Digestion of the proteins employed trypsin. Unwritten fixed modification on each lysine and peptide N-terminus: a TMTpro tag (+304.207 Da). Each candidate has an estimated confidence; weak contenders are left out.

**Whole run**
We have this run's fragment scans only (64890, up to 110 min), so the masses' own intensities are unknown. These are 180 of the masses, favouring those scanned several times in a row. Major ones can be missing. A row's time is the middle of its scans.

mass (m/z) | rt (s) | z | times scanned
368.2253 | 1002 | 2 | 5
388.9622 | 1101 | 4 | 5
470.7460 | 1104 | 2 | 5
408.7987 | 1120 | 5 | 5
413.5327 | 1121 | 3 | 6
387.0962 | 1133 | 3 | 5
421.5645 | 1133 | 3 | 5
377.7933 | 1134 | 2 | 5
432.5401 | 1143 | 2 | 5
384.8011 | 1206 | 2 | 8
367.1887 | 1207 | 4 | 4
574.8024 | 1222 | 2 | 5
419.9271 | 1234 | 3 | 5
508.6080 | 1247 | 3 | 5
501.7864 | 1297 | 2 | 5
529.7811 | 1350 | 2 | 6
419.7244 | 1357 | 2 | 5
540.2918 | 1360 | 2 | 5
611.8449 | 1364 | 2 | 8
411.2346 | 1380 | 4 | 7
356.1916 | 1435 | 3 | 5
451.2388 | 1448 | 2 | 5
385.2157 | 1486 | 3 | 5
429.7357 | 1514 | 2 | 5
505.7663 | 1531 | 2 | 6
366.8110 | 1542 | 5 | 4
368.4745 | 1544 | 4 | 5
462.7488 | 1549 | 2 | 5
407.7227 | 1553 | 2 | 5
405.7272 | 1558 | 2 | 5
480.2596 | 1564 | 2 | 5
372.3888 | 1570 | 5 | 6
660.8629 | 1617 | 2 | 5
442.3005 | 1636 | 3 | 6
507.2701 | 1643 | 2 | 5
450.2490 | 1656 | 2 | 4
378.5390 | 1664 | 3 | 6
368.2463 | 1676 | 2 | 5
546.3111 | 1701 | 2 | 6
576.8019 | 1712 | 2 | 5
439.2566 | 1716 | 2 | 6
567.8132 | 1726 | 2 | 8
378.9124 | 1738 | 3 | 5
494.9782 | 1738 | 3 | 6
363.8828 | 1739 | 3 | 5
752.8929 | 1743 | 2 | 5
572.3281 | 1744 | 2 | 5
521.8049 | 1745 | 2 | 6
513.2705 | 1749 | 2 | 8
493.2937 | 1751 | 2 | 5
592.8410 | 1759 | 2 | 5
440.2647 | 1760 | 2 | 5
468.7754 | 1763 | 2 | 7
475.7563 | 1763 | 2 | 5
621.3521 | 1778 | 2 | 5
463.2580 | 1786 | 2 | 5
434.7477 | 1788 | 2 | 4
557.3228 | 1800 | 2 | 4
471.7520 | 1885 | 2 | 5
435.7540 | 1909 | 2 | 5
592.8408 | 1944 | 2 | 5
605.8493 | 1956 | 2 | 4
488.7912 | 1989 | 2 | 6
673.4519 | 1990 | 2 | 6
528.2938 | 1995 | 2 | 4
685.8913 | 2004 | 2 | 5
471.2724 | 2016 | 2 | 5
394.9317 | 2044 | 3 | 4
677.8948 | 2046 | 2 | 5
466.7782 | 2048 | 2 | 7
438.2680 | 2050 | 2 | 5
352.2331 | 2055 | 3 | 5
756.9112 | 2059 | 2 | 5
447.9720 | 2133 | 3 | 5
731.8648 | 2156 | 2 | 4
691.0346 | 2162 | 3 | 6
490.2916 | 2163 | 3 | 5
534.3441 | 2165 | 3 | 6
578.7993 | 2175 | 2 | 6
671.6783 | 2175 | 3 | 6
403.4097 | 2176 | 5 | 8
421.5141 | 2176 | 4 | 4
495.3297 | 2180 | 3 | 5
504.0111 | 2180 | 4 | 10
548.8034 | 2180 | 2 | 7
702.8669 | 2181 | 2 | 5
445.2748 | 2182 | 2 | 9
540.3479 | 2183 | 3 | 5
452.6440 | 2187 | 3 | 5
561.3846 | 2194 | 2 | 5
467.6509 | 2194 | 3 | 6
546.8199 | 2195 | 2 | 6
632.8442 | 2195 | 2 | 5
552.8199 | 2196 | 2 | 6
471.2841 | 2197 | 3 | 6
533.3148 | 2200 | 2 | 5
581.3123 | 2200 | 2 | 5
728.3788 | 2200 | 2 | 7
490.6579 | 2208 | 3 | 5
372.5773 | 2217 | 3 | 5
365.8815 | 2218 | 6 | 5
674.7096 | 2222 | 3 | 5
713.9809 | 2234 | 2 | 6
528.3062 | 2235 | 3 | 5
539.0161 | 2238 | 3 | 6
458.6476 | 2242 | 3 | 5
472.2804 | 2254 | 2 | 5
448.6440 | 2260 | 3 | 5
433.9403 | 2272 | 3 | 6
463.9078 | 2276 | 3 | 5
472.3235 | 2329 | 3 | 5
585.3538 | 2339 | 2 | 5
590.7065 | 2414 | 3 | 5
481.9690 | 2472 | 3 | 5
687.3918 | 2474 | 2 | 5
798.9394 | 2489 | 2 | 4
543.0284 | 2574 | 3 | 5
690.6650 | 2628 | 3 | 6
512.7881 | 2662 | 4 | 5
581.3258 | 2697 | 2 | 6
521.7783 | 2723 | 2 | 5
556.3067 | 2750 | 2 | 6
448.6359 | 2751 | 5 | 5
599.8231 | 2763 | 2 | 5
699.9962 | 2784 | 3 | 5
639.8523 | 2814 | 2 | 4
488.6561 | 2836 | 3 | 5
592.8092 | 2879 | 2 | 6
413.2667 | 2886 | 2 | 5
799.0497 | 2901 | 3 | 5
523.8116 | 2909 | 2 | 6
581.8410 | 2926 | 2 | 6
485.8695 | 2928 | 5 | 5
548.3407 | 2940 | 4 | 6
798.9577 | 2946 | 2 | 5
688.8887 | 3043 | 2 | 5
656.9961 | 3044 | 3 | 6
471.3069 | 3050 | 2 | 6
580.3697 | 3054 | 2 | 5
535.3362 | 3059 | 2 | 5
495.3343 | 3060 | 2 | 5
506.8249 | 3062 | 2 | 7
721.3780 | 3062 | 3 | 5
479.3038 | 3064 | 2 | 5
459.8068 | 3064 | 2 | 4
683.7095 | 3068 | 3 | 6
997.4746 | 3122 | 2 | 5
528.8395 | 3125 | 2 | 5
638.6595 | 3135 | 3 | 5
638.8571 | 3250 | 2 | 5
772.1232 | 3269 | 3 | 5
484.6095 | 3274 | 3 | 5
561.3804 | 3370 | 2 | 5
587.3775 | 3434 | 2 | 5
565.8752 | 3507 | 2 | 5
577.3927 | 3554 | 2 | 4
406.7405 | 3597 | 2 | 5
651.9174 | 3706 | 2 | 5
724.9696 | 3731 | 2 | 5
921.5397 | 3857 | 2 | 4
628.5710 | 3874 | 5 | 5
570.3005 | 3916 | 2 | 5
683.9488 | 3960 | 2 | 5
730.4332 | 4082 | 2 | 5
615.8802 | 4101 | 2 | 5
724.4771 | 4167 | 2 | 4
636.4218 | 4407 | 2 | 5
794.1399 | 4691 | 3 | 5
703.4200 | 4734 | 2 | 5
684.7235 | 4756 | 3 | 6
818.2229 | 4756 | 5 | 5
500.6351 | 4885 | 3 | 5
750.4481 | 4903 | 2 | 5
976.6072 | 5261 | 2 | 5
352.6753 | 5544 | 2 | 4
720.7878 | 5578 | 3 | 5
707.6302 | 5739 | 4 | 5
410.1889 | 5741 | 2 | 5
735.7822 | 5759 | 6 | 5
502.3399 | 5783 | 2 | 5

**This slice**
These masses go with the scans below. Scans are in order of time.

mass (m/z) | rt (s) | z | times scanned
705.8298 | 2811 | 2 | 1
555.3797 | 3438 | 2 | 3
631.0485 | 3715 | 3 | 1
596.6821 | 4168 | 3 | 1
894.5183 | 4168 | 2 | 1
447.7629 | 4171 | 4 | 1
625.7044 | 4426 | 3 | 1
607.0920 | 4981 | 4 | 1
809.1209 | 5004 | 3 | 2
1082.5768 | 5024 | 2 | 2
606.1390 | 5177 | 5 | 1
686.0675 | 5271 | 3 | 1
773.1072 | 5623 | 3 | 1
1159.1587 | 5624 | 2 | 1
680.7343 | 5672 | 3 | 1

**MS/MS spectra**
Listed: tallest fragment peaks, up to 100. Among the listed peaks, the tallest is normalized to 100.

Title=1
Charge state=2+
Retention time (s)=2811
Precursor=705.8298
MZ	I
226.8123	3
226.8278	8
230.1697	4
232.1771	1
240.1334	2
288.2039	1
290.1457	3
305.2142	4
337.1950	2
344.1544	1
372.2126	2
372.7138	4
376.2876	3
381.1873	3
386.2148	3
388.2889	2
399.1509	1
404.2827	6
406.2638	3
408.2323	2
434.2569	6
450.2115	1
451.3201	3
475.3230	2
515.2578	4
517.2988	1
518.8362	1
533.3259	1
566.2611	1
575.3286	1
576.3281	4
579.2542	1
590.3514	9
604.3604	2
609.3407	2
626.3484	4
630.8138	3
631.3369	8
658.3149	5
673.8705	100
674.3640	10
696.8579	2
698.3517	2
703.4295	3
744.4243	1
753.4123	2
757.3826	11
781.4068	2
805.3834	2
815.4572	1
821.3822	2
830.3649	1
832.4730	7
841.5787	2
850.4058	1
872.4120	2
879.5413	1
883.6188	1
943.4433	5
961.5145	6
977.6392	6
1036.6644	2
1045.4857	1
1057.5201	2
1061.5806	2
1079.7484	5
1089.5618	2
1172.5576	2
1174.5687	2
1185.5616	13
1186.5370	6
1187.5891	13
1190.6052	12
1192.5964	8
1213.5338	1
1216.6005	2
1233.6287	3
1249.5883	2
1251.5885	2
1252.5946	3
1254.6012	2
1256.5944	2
Ion assignments: 290.1457: y2 +DR, 566.2611: y4 +FE, 830.3649: y6 +YT, 434.2569: b1 +E, 781.4068: b4-64, 1057.5201: b6-64, 406.2638: a1, 305.2142: whole tag
Match: EM[Oxidation]YTFEDR, good

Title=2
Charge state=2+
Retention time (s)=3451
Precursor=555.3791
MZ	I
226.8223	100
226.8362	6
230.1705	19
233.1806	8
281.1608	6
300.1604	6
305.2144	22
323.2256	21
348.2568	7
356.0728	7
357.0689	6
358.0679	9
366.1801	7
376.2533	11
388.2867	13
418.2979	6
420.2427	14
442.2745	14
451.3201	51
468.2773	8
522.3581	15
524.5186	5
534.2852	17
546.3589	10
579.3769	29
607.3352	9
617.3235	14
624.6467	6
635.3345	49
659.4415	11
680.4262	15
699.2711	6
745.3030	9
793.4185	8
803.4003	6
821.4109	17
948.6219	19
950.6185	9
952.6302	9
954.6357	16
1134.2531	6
Ion assignments: nothing assigned
Match: unidentified

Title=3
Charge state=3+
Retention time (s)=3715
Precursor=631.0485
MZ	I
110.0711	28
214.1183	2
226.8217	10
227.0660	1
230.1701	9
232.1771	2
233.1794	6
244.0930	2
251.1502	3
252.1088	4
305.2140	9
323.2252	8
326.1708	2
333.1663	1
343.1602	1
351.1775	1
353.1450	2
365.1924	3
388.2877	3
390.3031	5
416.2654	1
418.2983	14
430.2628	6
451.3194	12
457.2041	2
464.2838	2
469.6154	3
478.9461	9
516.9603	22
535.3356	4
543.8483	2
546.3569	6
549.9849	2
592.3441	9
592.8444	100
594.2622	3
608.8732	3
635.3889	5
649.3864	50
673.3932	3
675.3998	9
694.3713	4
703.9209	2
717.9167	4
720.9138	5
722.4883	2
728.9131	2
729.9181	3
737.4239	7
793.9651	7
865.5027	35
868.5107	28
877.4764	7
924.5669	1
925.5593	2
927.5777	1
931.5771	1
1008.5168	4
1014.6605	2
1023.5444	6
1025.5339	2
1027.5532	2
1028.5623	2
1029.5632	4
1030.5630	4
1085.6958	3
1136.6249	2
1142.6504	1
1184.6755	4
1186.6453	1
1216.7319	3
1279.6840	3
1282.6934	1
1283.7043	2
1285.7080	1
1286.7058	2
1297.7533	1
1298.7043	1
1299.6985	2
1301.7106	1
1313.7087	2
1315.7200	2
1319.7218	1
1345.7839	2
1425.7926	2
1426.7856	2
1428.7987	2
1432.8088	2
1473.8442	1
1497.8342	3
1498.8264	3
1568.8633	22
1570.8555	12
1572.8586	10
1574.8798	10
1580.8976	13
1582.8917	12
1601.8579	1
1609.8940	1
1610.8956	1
Ion assignments: 451.3194: y1 +K, 1014.6605: y3 +MK, 1085.6958: y4 +A, 1216.7319: y5 +M, 608.8732: y5(2+), 1345.7839: y6 +E, 673.3932: y6(2+), 1473.8442: y7 +Q, 737.4239: y7(2+), 418.2983: b1 +L, 546.3569: b2 +Q, 675.3998: b3 +E, 877.4764: b5 +MA, 1008.5168: b6 +M, 720.9138: b7(2+) +K, 728.9131: y7-17(2+), 390.3031: a1, 305.2140: whole tag
Match: LQEMAMKK, good

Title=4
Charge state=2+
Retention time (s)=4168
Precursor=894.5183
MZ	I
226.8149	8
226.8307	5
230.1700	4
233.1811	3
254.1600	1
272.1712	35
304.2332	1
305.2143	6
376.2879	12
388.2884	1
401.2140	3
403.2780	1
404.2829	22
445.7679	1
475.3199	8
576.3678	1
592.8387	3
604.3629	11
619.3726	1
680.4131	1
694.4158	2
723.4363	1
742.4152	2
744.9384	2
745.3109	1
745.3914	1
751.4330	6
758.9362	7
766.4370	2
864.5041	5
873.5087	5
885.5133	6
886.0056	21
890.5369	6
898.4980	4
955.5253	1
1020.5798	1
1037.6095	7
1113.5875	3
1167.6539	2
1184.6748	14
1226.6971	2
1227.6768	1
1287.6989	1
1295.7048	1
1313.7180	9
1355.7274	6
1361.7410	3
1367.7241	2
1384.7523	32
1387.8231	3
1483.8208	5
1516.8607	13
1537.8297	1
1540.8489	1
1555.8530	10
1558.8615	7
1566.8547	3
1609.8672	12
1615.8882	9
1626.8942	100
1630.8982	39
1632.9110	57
Ion assignments: 272.1712: y2 +PR, 401.2140: y3 +E, 890.5369: y5 +GK, 445.7679: y5(2+), 1037.6095: y6 +F, 1184.6748: y7 +F, 592.8387: y7(2+), 1313.7180: y8 +E, 1384.7523: y9 +A, 404.2829: b1 +V, 475.3199: b2 +A, 604.3629: b3 +E, 751.4330: b4 +F, 898.4980: b5 +F, 955.5253: b6 +G, 1387.8231: b7 +K, 694.4158: b7(2+), 1516.8607: b8 +E, 758.9362: b8(2+), 254.1600: y2-18, 873.5087: y5-17, 1020.5798: y6-17, 1167.6539: y7-17, 1295.7048: y8-18, 1367.7241: y9-17, 376.2879: a1, 576.3678: a3, 723.4363: a4, 885.5133: p-18(2+), 886.0056: p-17(2+), 619.3726: int. GKE, 766.4370: int. FGKE, 305.2143: whole tag
Match: VAEFFGKEPR, firm

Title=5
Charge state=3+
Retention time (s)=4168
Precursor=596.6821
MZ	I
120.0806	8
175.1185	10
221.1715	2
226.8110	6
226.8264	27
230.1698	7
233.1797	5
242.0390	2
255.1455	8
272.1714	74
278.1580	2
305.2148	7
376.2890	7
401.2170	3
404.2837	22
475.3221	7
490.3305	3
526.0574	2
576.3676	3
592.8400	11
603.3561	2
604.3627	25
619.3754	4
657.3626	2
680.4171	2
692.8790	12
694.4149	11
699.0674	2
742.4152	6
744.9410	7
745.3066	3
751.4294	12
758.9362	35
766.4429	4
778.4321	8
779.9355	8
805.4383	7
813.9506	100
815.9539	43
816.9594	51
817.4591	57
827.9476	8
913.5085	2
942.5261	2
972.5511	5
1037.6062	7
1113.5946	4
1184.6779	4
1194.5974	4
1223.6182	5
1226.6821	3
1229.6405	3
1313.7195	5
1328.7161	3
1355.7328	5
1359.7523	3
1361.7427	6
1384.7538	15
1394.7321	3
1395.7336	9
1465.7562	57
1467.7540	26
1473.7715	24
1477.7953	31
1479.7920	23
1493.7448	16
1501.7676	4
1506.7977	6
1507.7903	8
Same neutral mass as scan 4, at another charge and at about the same time. The peaks in common include scan 4's b8(2+), y2, y3, y6, y7, y7(2+), y8 and y9.
Ion assignments: 175.1185: y1 +R, 272.1714: y2 +P, 401.2170: y3 +E, 1037.6062: y6 +FGK, 1184.6779: y7 +F, 592.8400: y7(2+), 1313.7195: y8 +E, 657.3626: y8(2+), 1384.7538: y9 +A, 692.8790: y9(2+), 404.2837: b1 +V, 475.3221: b2 +A, 604.3627: b3 +E, 751.4294: b4 +F, 694.4149: b7(2+) +FGK, 758.9362: b8(2+) +E, 255.1455: y2-17, 376.2890: a1, 576.3676: a3, 619.3754: int. GKE, 766.4429: int. FGKE, 120.0806: imm(F), 305.2148: whole tag
Match: VAEFFGKEPR, firm

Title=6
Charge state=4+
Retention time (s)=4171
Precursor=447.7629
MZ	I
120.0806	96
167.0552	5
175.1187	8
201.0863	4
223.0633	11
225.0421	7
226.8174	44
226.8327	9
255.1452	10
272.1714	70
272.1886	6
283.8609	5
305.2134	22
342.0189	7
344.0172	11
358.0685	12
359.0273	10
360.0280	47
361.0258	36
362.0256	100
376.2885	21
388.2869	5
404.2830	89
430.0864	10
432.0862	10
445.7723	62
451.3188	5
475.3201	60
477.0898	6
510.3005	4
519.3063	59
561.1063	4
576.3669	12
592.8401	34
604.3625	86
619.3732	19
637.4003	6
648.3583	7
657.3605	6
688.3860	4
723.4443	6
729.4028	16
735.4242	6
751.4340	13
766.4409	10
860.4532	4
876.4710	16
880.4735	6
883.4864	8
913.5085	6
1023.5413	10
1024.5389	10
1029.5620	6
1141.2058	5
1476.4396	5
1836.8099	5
Same neutral mass as scan 4, in a different charge state and at about the same time. Shared peaks include scan 4's b1, b2, b3, b4, y2, y5(2+) and y7(2+).
Ion assignments: 175.1187: y1 +R, 272.1714: y2 +P, 445.7723: y5(2+) +GKE, 519.3063: y6(2+) +F, 592.8401: y7(2+) +F, 657.3605: y8(2+) +E, 404.2830: b1 +V, 475.3201: b2 +A, 604.3625: b3 +E, 751.4340: b4 +F, 255.1452: y2-17, 510.3005: y6-18(2+), 648.3583: y8-18(2+), 376.2885: a1, 576.3669: a3, 201.0863: int. AE, 619.3732: int. GKE, 637.4003: int. FGK, 766.4409: int. FGKE, 120.0806: imm(F), 305.2134: whole tag
Match: VAEFFGKEPR, firm

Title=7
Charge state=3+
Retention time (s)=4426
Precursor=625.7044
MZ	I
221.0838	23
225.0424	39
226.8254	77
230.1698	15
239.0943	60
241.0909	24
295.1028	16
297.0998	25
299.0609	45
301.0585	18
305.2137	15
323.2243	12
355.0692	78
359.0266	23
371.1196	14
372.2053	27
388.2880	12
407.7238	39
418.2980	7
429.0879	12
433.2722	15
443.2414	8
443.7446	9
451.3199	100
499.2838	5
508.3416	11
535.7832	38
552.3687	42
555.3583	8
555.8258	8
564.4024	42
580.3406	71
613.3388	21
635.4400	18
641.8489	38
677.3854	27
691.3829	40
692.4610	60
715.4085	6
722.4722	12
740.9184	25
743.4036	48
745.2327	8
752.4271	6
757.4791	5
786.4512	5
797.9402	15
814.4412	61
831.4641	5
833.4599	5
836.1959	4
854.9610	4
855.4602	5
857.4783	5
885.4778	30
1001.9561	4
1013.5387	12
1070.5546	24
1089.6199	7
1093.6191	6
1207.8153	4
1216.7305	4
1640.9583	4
Ion assignments: 451.3199: y1 +K, 564.4024: y2 +L, 635.4400: y3 +A, 692.4610: y4 +G, 433.2722: b1 +Q, 580.3406: b2 +F, 743.4036: b3 +Y, 814.4412: b4 +A, 885.4778: b5 +A, 1013.5387: b6 +Q, 1070.5546: b7 +G, 715.4085: a3, 786.4512: a4, 857.4783: a5, 305.2137: whole tag
Match: QFYAAQGIGALK, firm

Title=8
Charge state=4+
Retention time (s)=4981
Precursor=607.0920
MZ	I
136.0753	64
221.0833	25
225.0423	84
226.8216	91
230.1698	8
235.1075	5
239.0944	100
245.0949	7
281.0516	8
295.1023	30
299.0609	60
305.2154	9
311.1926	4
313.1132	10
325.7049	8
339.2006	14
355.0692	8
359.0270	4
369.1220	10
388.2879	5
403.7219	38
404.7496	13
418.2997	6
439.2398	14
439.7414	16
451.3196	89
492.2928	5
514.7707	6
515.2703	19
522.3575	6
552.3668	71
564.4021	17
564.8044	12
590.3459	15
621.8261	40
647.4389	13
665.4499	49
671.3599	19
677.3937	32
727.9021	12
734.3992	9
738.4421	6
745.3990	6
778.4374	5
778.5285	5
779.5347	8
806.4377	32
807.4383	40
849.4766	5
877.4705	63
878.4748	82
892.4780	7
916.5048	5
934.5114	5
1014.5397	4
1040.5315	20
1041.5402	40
Ion assignments: 451.3196: y1 +K, 564.4021: y2 +L, 404.7496: y4(2+) +PM[Oxidation], 892.4780: b5, 515.2703: b6(2+) +H, 564.8044: b7(2+) +V, 621.8261: b8(2+) +N, 671.3599: b9(2+) +V, 727.9021: b10(2+) +L, 647.4389: y3-64, 136.0753: imm(Y), 305.2154: whole tag
Match: DVLMEHVNVLYPM[Oxidation]LK, firm

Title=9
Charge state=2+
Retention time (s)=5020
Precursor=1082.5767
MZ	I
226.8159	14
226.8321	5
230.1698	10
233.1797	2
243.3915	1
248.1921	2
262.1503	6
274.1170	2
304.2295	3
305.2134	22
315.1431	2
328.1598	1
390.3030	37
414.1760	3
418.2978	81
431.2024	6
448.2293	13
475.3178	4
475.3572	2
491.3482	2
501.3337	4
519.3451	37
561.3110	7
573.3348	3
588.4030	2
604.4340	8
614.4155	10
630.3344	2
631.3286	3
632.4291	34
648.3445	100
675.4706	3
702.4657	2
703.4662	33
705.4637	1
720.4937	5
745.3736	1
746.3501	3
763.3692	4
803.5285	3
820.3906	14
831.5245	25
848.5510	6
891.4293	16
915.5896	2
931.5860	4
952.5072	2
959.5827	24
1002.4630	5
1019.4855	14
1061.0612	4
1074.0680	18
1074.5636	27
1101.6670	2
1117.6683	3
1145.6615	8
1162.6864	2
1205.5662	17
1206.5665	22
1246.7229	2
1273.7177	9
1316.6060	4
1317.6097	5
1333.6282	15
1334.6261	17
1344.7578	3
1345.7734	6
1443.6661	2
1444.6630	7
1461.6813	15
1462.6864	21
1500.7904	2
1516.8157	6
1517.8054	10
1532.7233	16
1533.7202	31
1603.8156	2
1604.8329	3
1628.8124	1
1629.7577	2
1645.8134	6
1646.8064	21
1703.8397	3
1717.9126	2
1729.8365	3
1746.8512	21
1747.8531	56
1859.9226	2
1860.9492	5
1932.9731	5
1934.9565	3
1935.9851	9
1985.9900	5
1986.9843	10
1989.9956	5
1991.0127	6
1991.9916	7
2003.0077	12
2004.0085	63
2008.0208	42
Ion assignments: 262.1503: y2 +SR, 448.2293: y3 +W, 561.3110: y4 +I, 648.3445: y5 +S, 763.3692: y6 +D, 820.3906: y7 +G, 891.4293: y8 +A, 1019.4855: y9 +Q, 1205.5662: y10 +W, 1333.6282: y11 +Q, 1461.6813: y12 +Q, 1532.7233: y13 +A, 1645.8134: y14 +L, 1746.8512: y15 +T, 418.2978: b1 +I, 519.3451: b2 +T, 632.4291: b3 +L, 703.4662: b4 +A, 831.5245: b5 +Q, 959.5827: b6 +Q, 1145.6615: b7 +W, 1273.7177: b8 +Q, 1344.7578: b9 +A, 1516.8157: b11 +GD, 431.2024: y3-17, 630.3344: y5-18, 746.3501: y6-17, 1002.4630: y9-17, 1316.6060: y11-17, 1443.6661: y12-18, 1444.6630: y12-17, 1729.8365: y15-17, 501.3337: b2-18, 614.4155: b3-18, 390.3030: a1, 491.3482: a2, 604.4340: a3, 675.4706: a4, 803.5285: a5, 931.5860: a6, 1117.6683: a7, 1074.0680: p-17(2+), 274.1170: int. WS, 315.1431: int. QW, 328.1598: int. AQQ, 305.2134: whole tag, 1074.5636: p-17(2+) isotope, 1206.5665: y10 isotope, 1317.6097: y11-17 isotope, 1334.6261: y11 isotope, 1462.6864: y12 isotope
Match: ITLAQQWQAGDSIWSR, firm

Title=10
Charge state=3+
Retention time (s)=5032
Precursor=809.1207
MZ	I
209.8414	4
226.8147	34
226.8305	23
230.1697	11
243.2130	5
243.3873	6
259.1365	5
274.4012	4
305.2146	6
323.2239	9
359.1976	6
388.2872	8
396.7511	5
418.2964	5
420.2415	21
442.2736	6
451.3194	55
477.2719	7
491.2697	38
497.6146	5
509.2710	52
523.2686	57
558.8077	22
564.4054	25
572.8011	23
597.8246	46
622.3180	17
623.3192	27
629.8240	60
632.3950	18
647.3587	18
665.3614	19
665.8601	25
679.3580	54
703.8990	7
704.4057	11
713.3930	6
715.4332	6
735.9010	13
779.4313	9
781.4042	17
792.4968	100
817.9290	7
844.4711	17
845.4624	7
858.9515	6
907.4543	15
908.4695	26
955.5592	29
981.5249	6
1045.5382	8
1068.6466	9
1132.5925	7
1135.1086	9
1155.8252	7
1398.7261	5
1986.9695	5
Ion assignments: 451.3194: y1 +K, 564.4054: y2 +L, 792.4968: y4 +PM, 396.7511: y4(2+), 955.5592: y5 +Y, 1068.6466: y6 +L, 420.2415: b1 +D, 632.3950: b3 +VL, 779.4313: b4 +M[Oxidation], 908.4695: b5 +E, 1045.5382: b6 +H, 523.2686: b6(2+), 572.8011: b7(2+) +V, 629.8240: b8(2+) +N, 679.3580: b9(2+) +V, 735.9010: b10(2+) +L, 715.4332: b4-64, 844.4711: b5-64, 305.2146: whole tag
Match: DVLM[Oxidation]EHVNVLYPMLK, firm

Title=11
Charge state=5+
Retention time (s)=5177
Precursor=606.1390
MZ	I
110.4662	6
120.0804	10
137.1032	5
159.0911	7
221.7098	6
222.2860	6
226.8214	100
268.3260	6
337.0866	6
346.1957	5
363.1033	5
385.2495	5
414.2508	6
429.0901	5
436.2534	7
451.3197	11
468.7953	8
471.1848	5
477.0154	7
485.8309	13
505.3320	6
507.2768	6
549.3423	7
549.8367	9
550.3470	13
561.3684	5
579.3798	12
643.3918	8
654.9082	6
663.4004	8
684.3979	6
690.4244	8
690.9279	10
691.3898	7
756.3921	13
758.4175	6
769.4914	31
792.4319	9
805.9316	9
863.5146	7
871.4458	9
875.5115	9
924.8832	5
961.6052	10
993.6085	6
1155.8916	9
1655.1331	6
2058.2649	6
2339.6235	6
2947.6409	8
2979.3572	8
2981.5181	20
Ion assignments: 451.3197: y1 +K, 485.8309: y3(2+) +SK, 550.3470: y4(2+) +E, 643.3918: y5(2+) +W, 436.2534: b1 +M, 756.3921: b10(2+), 805.9316: b11(2+) +V, 871.4458: b12(2+) +M, 159.0911: imm(W)
Match: MYNIADRLETVMWESKK, good

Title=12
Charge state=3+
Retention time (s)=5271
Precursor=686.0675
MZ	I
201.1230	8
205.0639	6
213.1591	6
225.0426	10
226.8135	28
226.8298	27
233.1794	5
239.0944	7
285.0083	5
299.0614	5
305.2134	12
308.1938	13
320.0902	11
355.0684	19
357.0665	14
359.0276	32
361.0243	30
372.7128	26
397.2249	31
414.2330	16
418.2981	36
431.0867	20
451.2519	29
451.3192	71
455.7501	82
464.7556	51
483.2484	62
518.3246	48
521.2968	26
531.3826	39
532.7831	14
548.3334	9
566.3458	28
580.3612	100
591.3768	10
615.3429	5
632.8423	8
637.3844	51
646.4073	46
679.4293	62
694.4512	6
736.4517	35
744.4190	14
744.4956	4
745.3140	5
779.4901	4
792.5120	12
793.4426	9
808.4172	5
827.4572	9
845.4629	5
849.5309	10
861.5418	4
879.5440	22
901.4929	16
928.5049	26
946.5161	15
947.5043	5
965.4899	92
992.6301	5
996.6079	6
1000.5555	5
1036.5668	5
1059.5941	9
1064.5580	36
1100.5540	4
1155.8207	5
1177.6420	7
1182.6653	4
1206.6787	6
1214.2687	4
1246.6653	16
Ion assignments: 451.3192: y1 +K, 580.3612: y2 +E, 679.4293: y3 +V, 792.5120: y4 +L, 879.5440: y5 +S, 992.6301: y6 +L, 418.2981: b1 +I, 531.3826: b2 +L, 646.4073: b3 +D, 793.4426: b4 +M[Oxidation], 965.4899: b6 +GD, 1064.5580: b7 +V, 1177.6420: b8 +L, 861.5418: y5-18, 901.4929: b6-64, 1000.5555: b7-64, 1246.6653: b9-18, 1036.5668: a7, 320.0902: int. DM[Oxidation]G, 305.2134: whole tag
Match: ILDM[Oxidation]GDVLSLVEK, firm

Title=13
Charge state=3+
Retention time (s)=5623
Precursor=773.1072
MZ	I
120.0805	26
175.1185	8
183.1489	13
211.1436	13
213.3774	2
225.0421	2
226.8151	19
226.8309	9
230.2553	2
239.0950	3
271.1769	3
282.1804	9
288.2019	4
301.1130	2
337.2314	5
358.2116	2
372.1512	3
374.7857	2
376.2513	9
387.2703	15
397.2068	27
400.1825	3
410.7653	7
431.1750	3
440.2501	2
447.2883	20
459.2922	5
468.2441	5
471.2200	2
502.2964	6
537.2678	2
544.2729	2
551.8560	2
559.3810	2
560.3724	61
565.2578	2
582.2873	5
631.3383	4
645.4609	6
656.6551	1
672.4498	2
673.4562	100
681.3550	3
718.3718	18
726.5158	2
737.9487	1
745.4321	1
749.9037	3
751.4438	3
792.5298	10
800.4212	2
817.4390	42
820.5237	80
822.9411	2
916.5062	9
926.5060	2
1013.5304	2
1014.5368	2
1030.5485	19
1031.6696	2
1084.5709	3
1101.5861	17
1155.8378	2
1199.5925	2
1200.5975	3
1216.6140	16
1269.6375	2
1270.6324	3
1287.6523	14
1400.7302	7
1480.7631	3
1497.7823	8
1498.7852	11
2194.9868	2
Ion assignments: 175.1185: y1 +R, 288.2019: y2 +L, 387.2703: y3 +V, 502.2964: y4 +D, 631.3383: y5 +E, 718.3718: y6 +S, 817.4390: y7 +V, 916.5062: y8 +V, 1030.5485: y9 +N, 1101.5861: y10 +A, 1216.6140: y11 +D, 1287.6523: y12 +A, 1400.7302: y13 +L, 1497.7823: y14 +P, 376.2513: b1 +A, 447.2883: b2 +A, 560.3724: b3 +L, 673.4562: b4 +L, 820.5237: b5 +F, 271.1769: y2-17, 1013.5304: y9-17, 1199.5925: y11-17, 1269.6375: y12-18, 1270.6324: y12-17, 1480.7631: y14-17, 645.4609: a4, 792.5298: a5, 183.1489: int. PL-28, 211.1436: int. PL, 282.1804: int. PLA, 301.1130: int. DAN, 358.2116: int. LFP, 372.1512: int. ADAN, 397.2068: int. PLAD, 400.1825: int. DANV, 431.1750: int. VSED, 468.2441: int. PLADA, 582.2873: int. PLADAN, 120.0805: imm(F), 1014.5368: y9-17 isotope, 1200.5975: y11-17 isotope, 1498.7852: y14 isotope
Match: AALLFPLADANVVSEDVLR, firm

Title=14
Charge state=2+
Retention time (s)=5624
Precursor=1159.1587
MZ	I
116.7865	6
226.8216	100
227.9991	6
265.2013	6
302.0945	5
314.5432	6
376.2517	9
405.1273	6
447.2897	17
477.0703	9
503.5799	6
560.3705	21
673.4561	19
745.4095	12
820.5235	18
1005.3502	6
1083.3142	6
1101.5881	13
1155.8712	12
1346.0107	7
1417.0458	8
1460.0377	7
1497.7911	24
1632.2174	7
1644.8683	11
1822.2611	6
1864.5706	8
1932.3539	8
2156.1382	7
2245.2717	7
Same neutral mass as scan 13, in a different charge state and at about the same time. Recurring here: that scan's b1, b2, b3, b4, b5, y10 and y14.
Ion assignments: 1101.5881: y10, 1497.7911: y14, 1644.8683: y15 +F, 376.2517: b1 +A, 447.2897: b2 +A, 560.3705: b3 +L, 673.4561: b4 +L, 820.5235: b5 +F
Match: AALLFPLADANVVSEDVLR, good

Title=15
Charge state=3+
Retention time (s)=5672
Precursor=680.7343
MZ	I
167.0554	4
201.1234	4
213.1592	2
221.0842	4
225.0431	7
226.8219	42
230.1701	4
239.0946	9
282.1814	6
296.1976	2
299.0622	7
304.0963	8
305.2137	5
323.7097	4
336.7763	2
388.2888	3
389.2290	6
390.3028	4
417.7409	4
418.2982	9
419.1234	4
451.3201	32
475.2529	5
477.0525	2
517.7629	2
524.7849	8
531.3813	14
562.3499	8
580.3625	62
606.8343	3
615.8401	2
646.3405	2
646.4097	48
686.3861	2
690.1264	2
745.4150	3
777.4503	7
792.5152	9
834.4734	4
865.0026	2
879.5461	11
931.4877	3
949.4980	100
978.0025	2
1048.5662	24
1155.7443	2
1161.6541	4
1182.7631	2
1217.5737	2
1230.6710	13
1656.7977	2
Relative to scan 12, the neutral mass is about 16.00 Da lighter. Shared peaks include scan 12's b1, b2, b3, y1, y2, y4 and y5. Shifted by that mass: that scan's b4 to 777.4503, b6 to 949.4980, b7 to 1048.5662, b8 to 1161.6541.
Ion assignments: 451.3201: y1 +K, 580.3625: y2 +E, 792.5152: y4 +LV, 879.5461: y5 +S, 418.2982: b1 +I, 531.3813: b2 +L, 646.4097: b3 +D, 777.4503: b4 +M, 834.4734: b5 +G, 949.4980: b6 +D, 1048.5662: b7 +V, 1161.6541: b8 +L, 562.3499: y2-18, 931.4877: b6-18, 1230.6710: b9-18, 390.3028: a1, 201.1234: int. LS, 213.1592: int. VL, 304.0963: int. DMG, 419.1234: int. DMGD, 305.2137: whole tag
Match: ILDMGDVLSLVEK, firm

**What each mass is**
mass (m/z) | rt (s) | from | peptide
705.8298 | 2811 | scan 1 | EM[Oxidation]YTFEDR
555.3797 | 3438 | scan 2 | unknown
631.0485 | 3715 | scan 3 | LQEMAMKK
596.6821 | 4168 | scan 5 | VAEFFGKEPR
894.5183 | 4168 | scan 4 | VAEFFGKEPR
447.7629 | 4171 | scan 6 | VAEFFGKEPR
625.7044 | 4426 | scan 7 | QFYAAQGIGALK
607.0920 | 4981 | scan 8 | DVLMEHVNVLYPM[Oxidation]LK
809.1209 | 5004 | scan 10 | DVLM[Oxidation]EHVNVLYPMLK
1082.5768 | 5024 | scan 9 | ITLAQQWQAGDSIWSR
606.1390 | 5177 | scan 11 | MYNIADRLETVMWESKK
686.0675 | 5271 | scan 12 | ILDM[Oxidation]GDVLSLVEK
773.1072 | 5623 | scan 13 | AALLFPLADANVVSEDVLR
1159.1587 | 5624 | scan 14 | AALLFPLADANVVSEDVLR
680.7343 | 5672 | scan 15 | ILDMGDVLSLVEK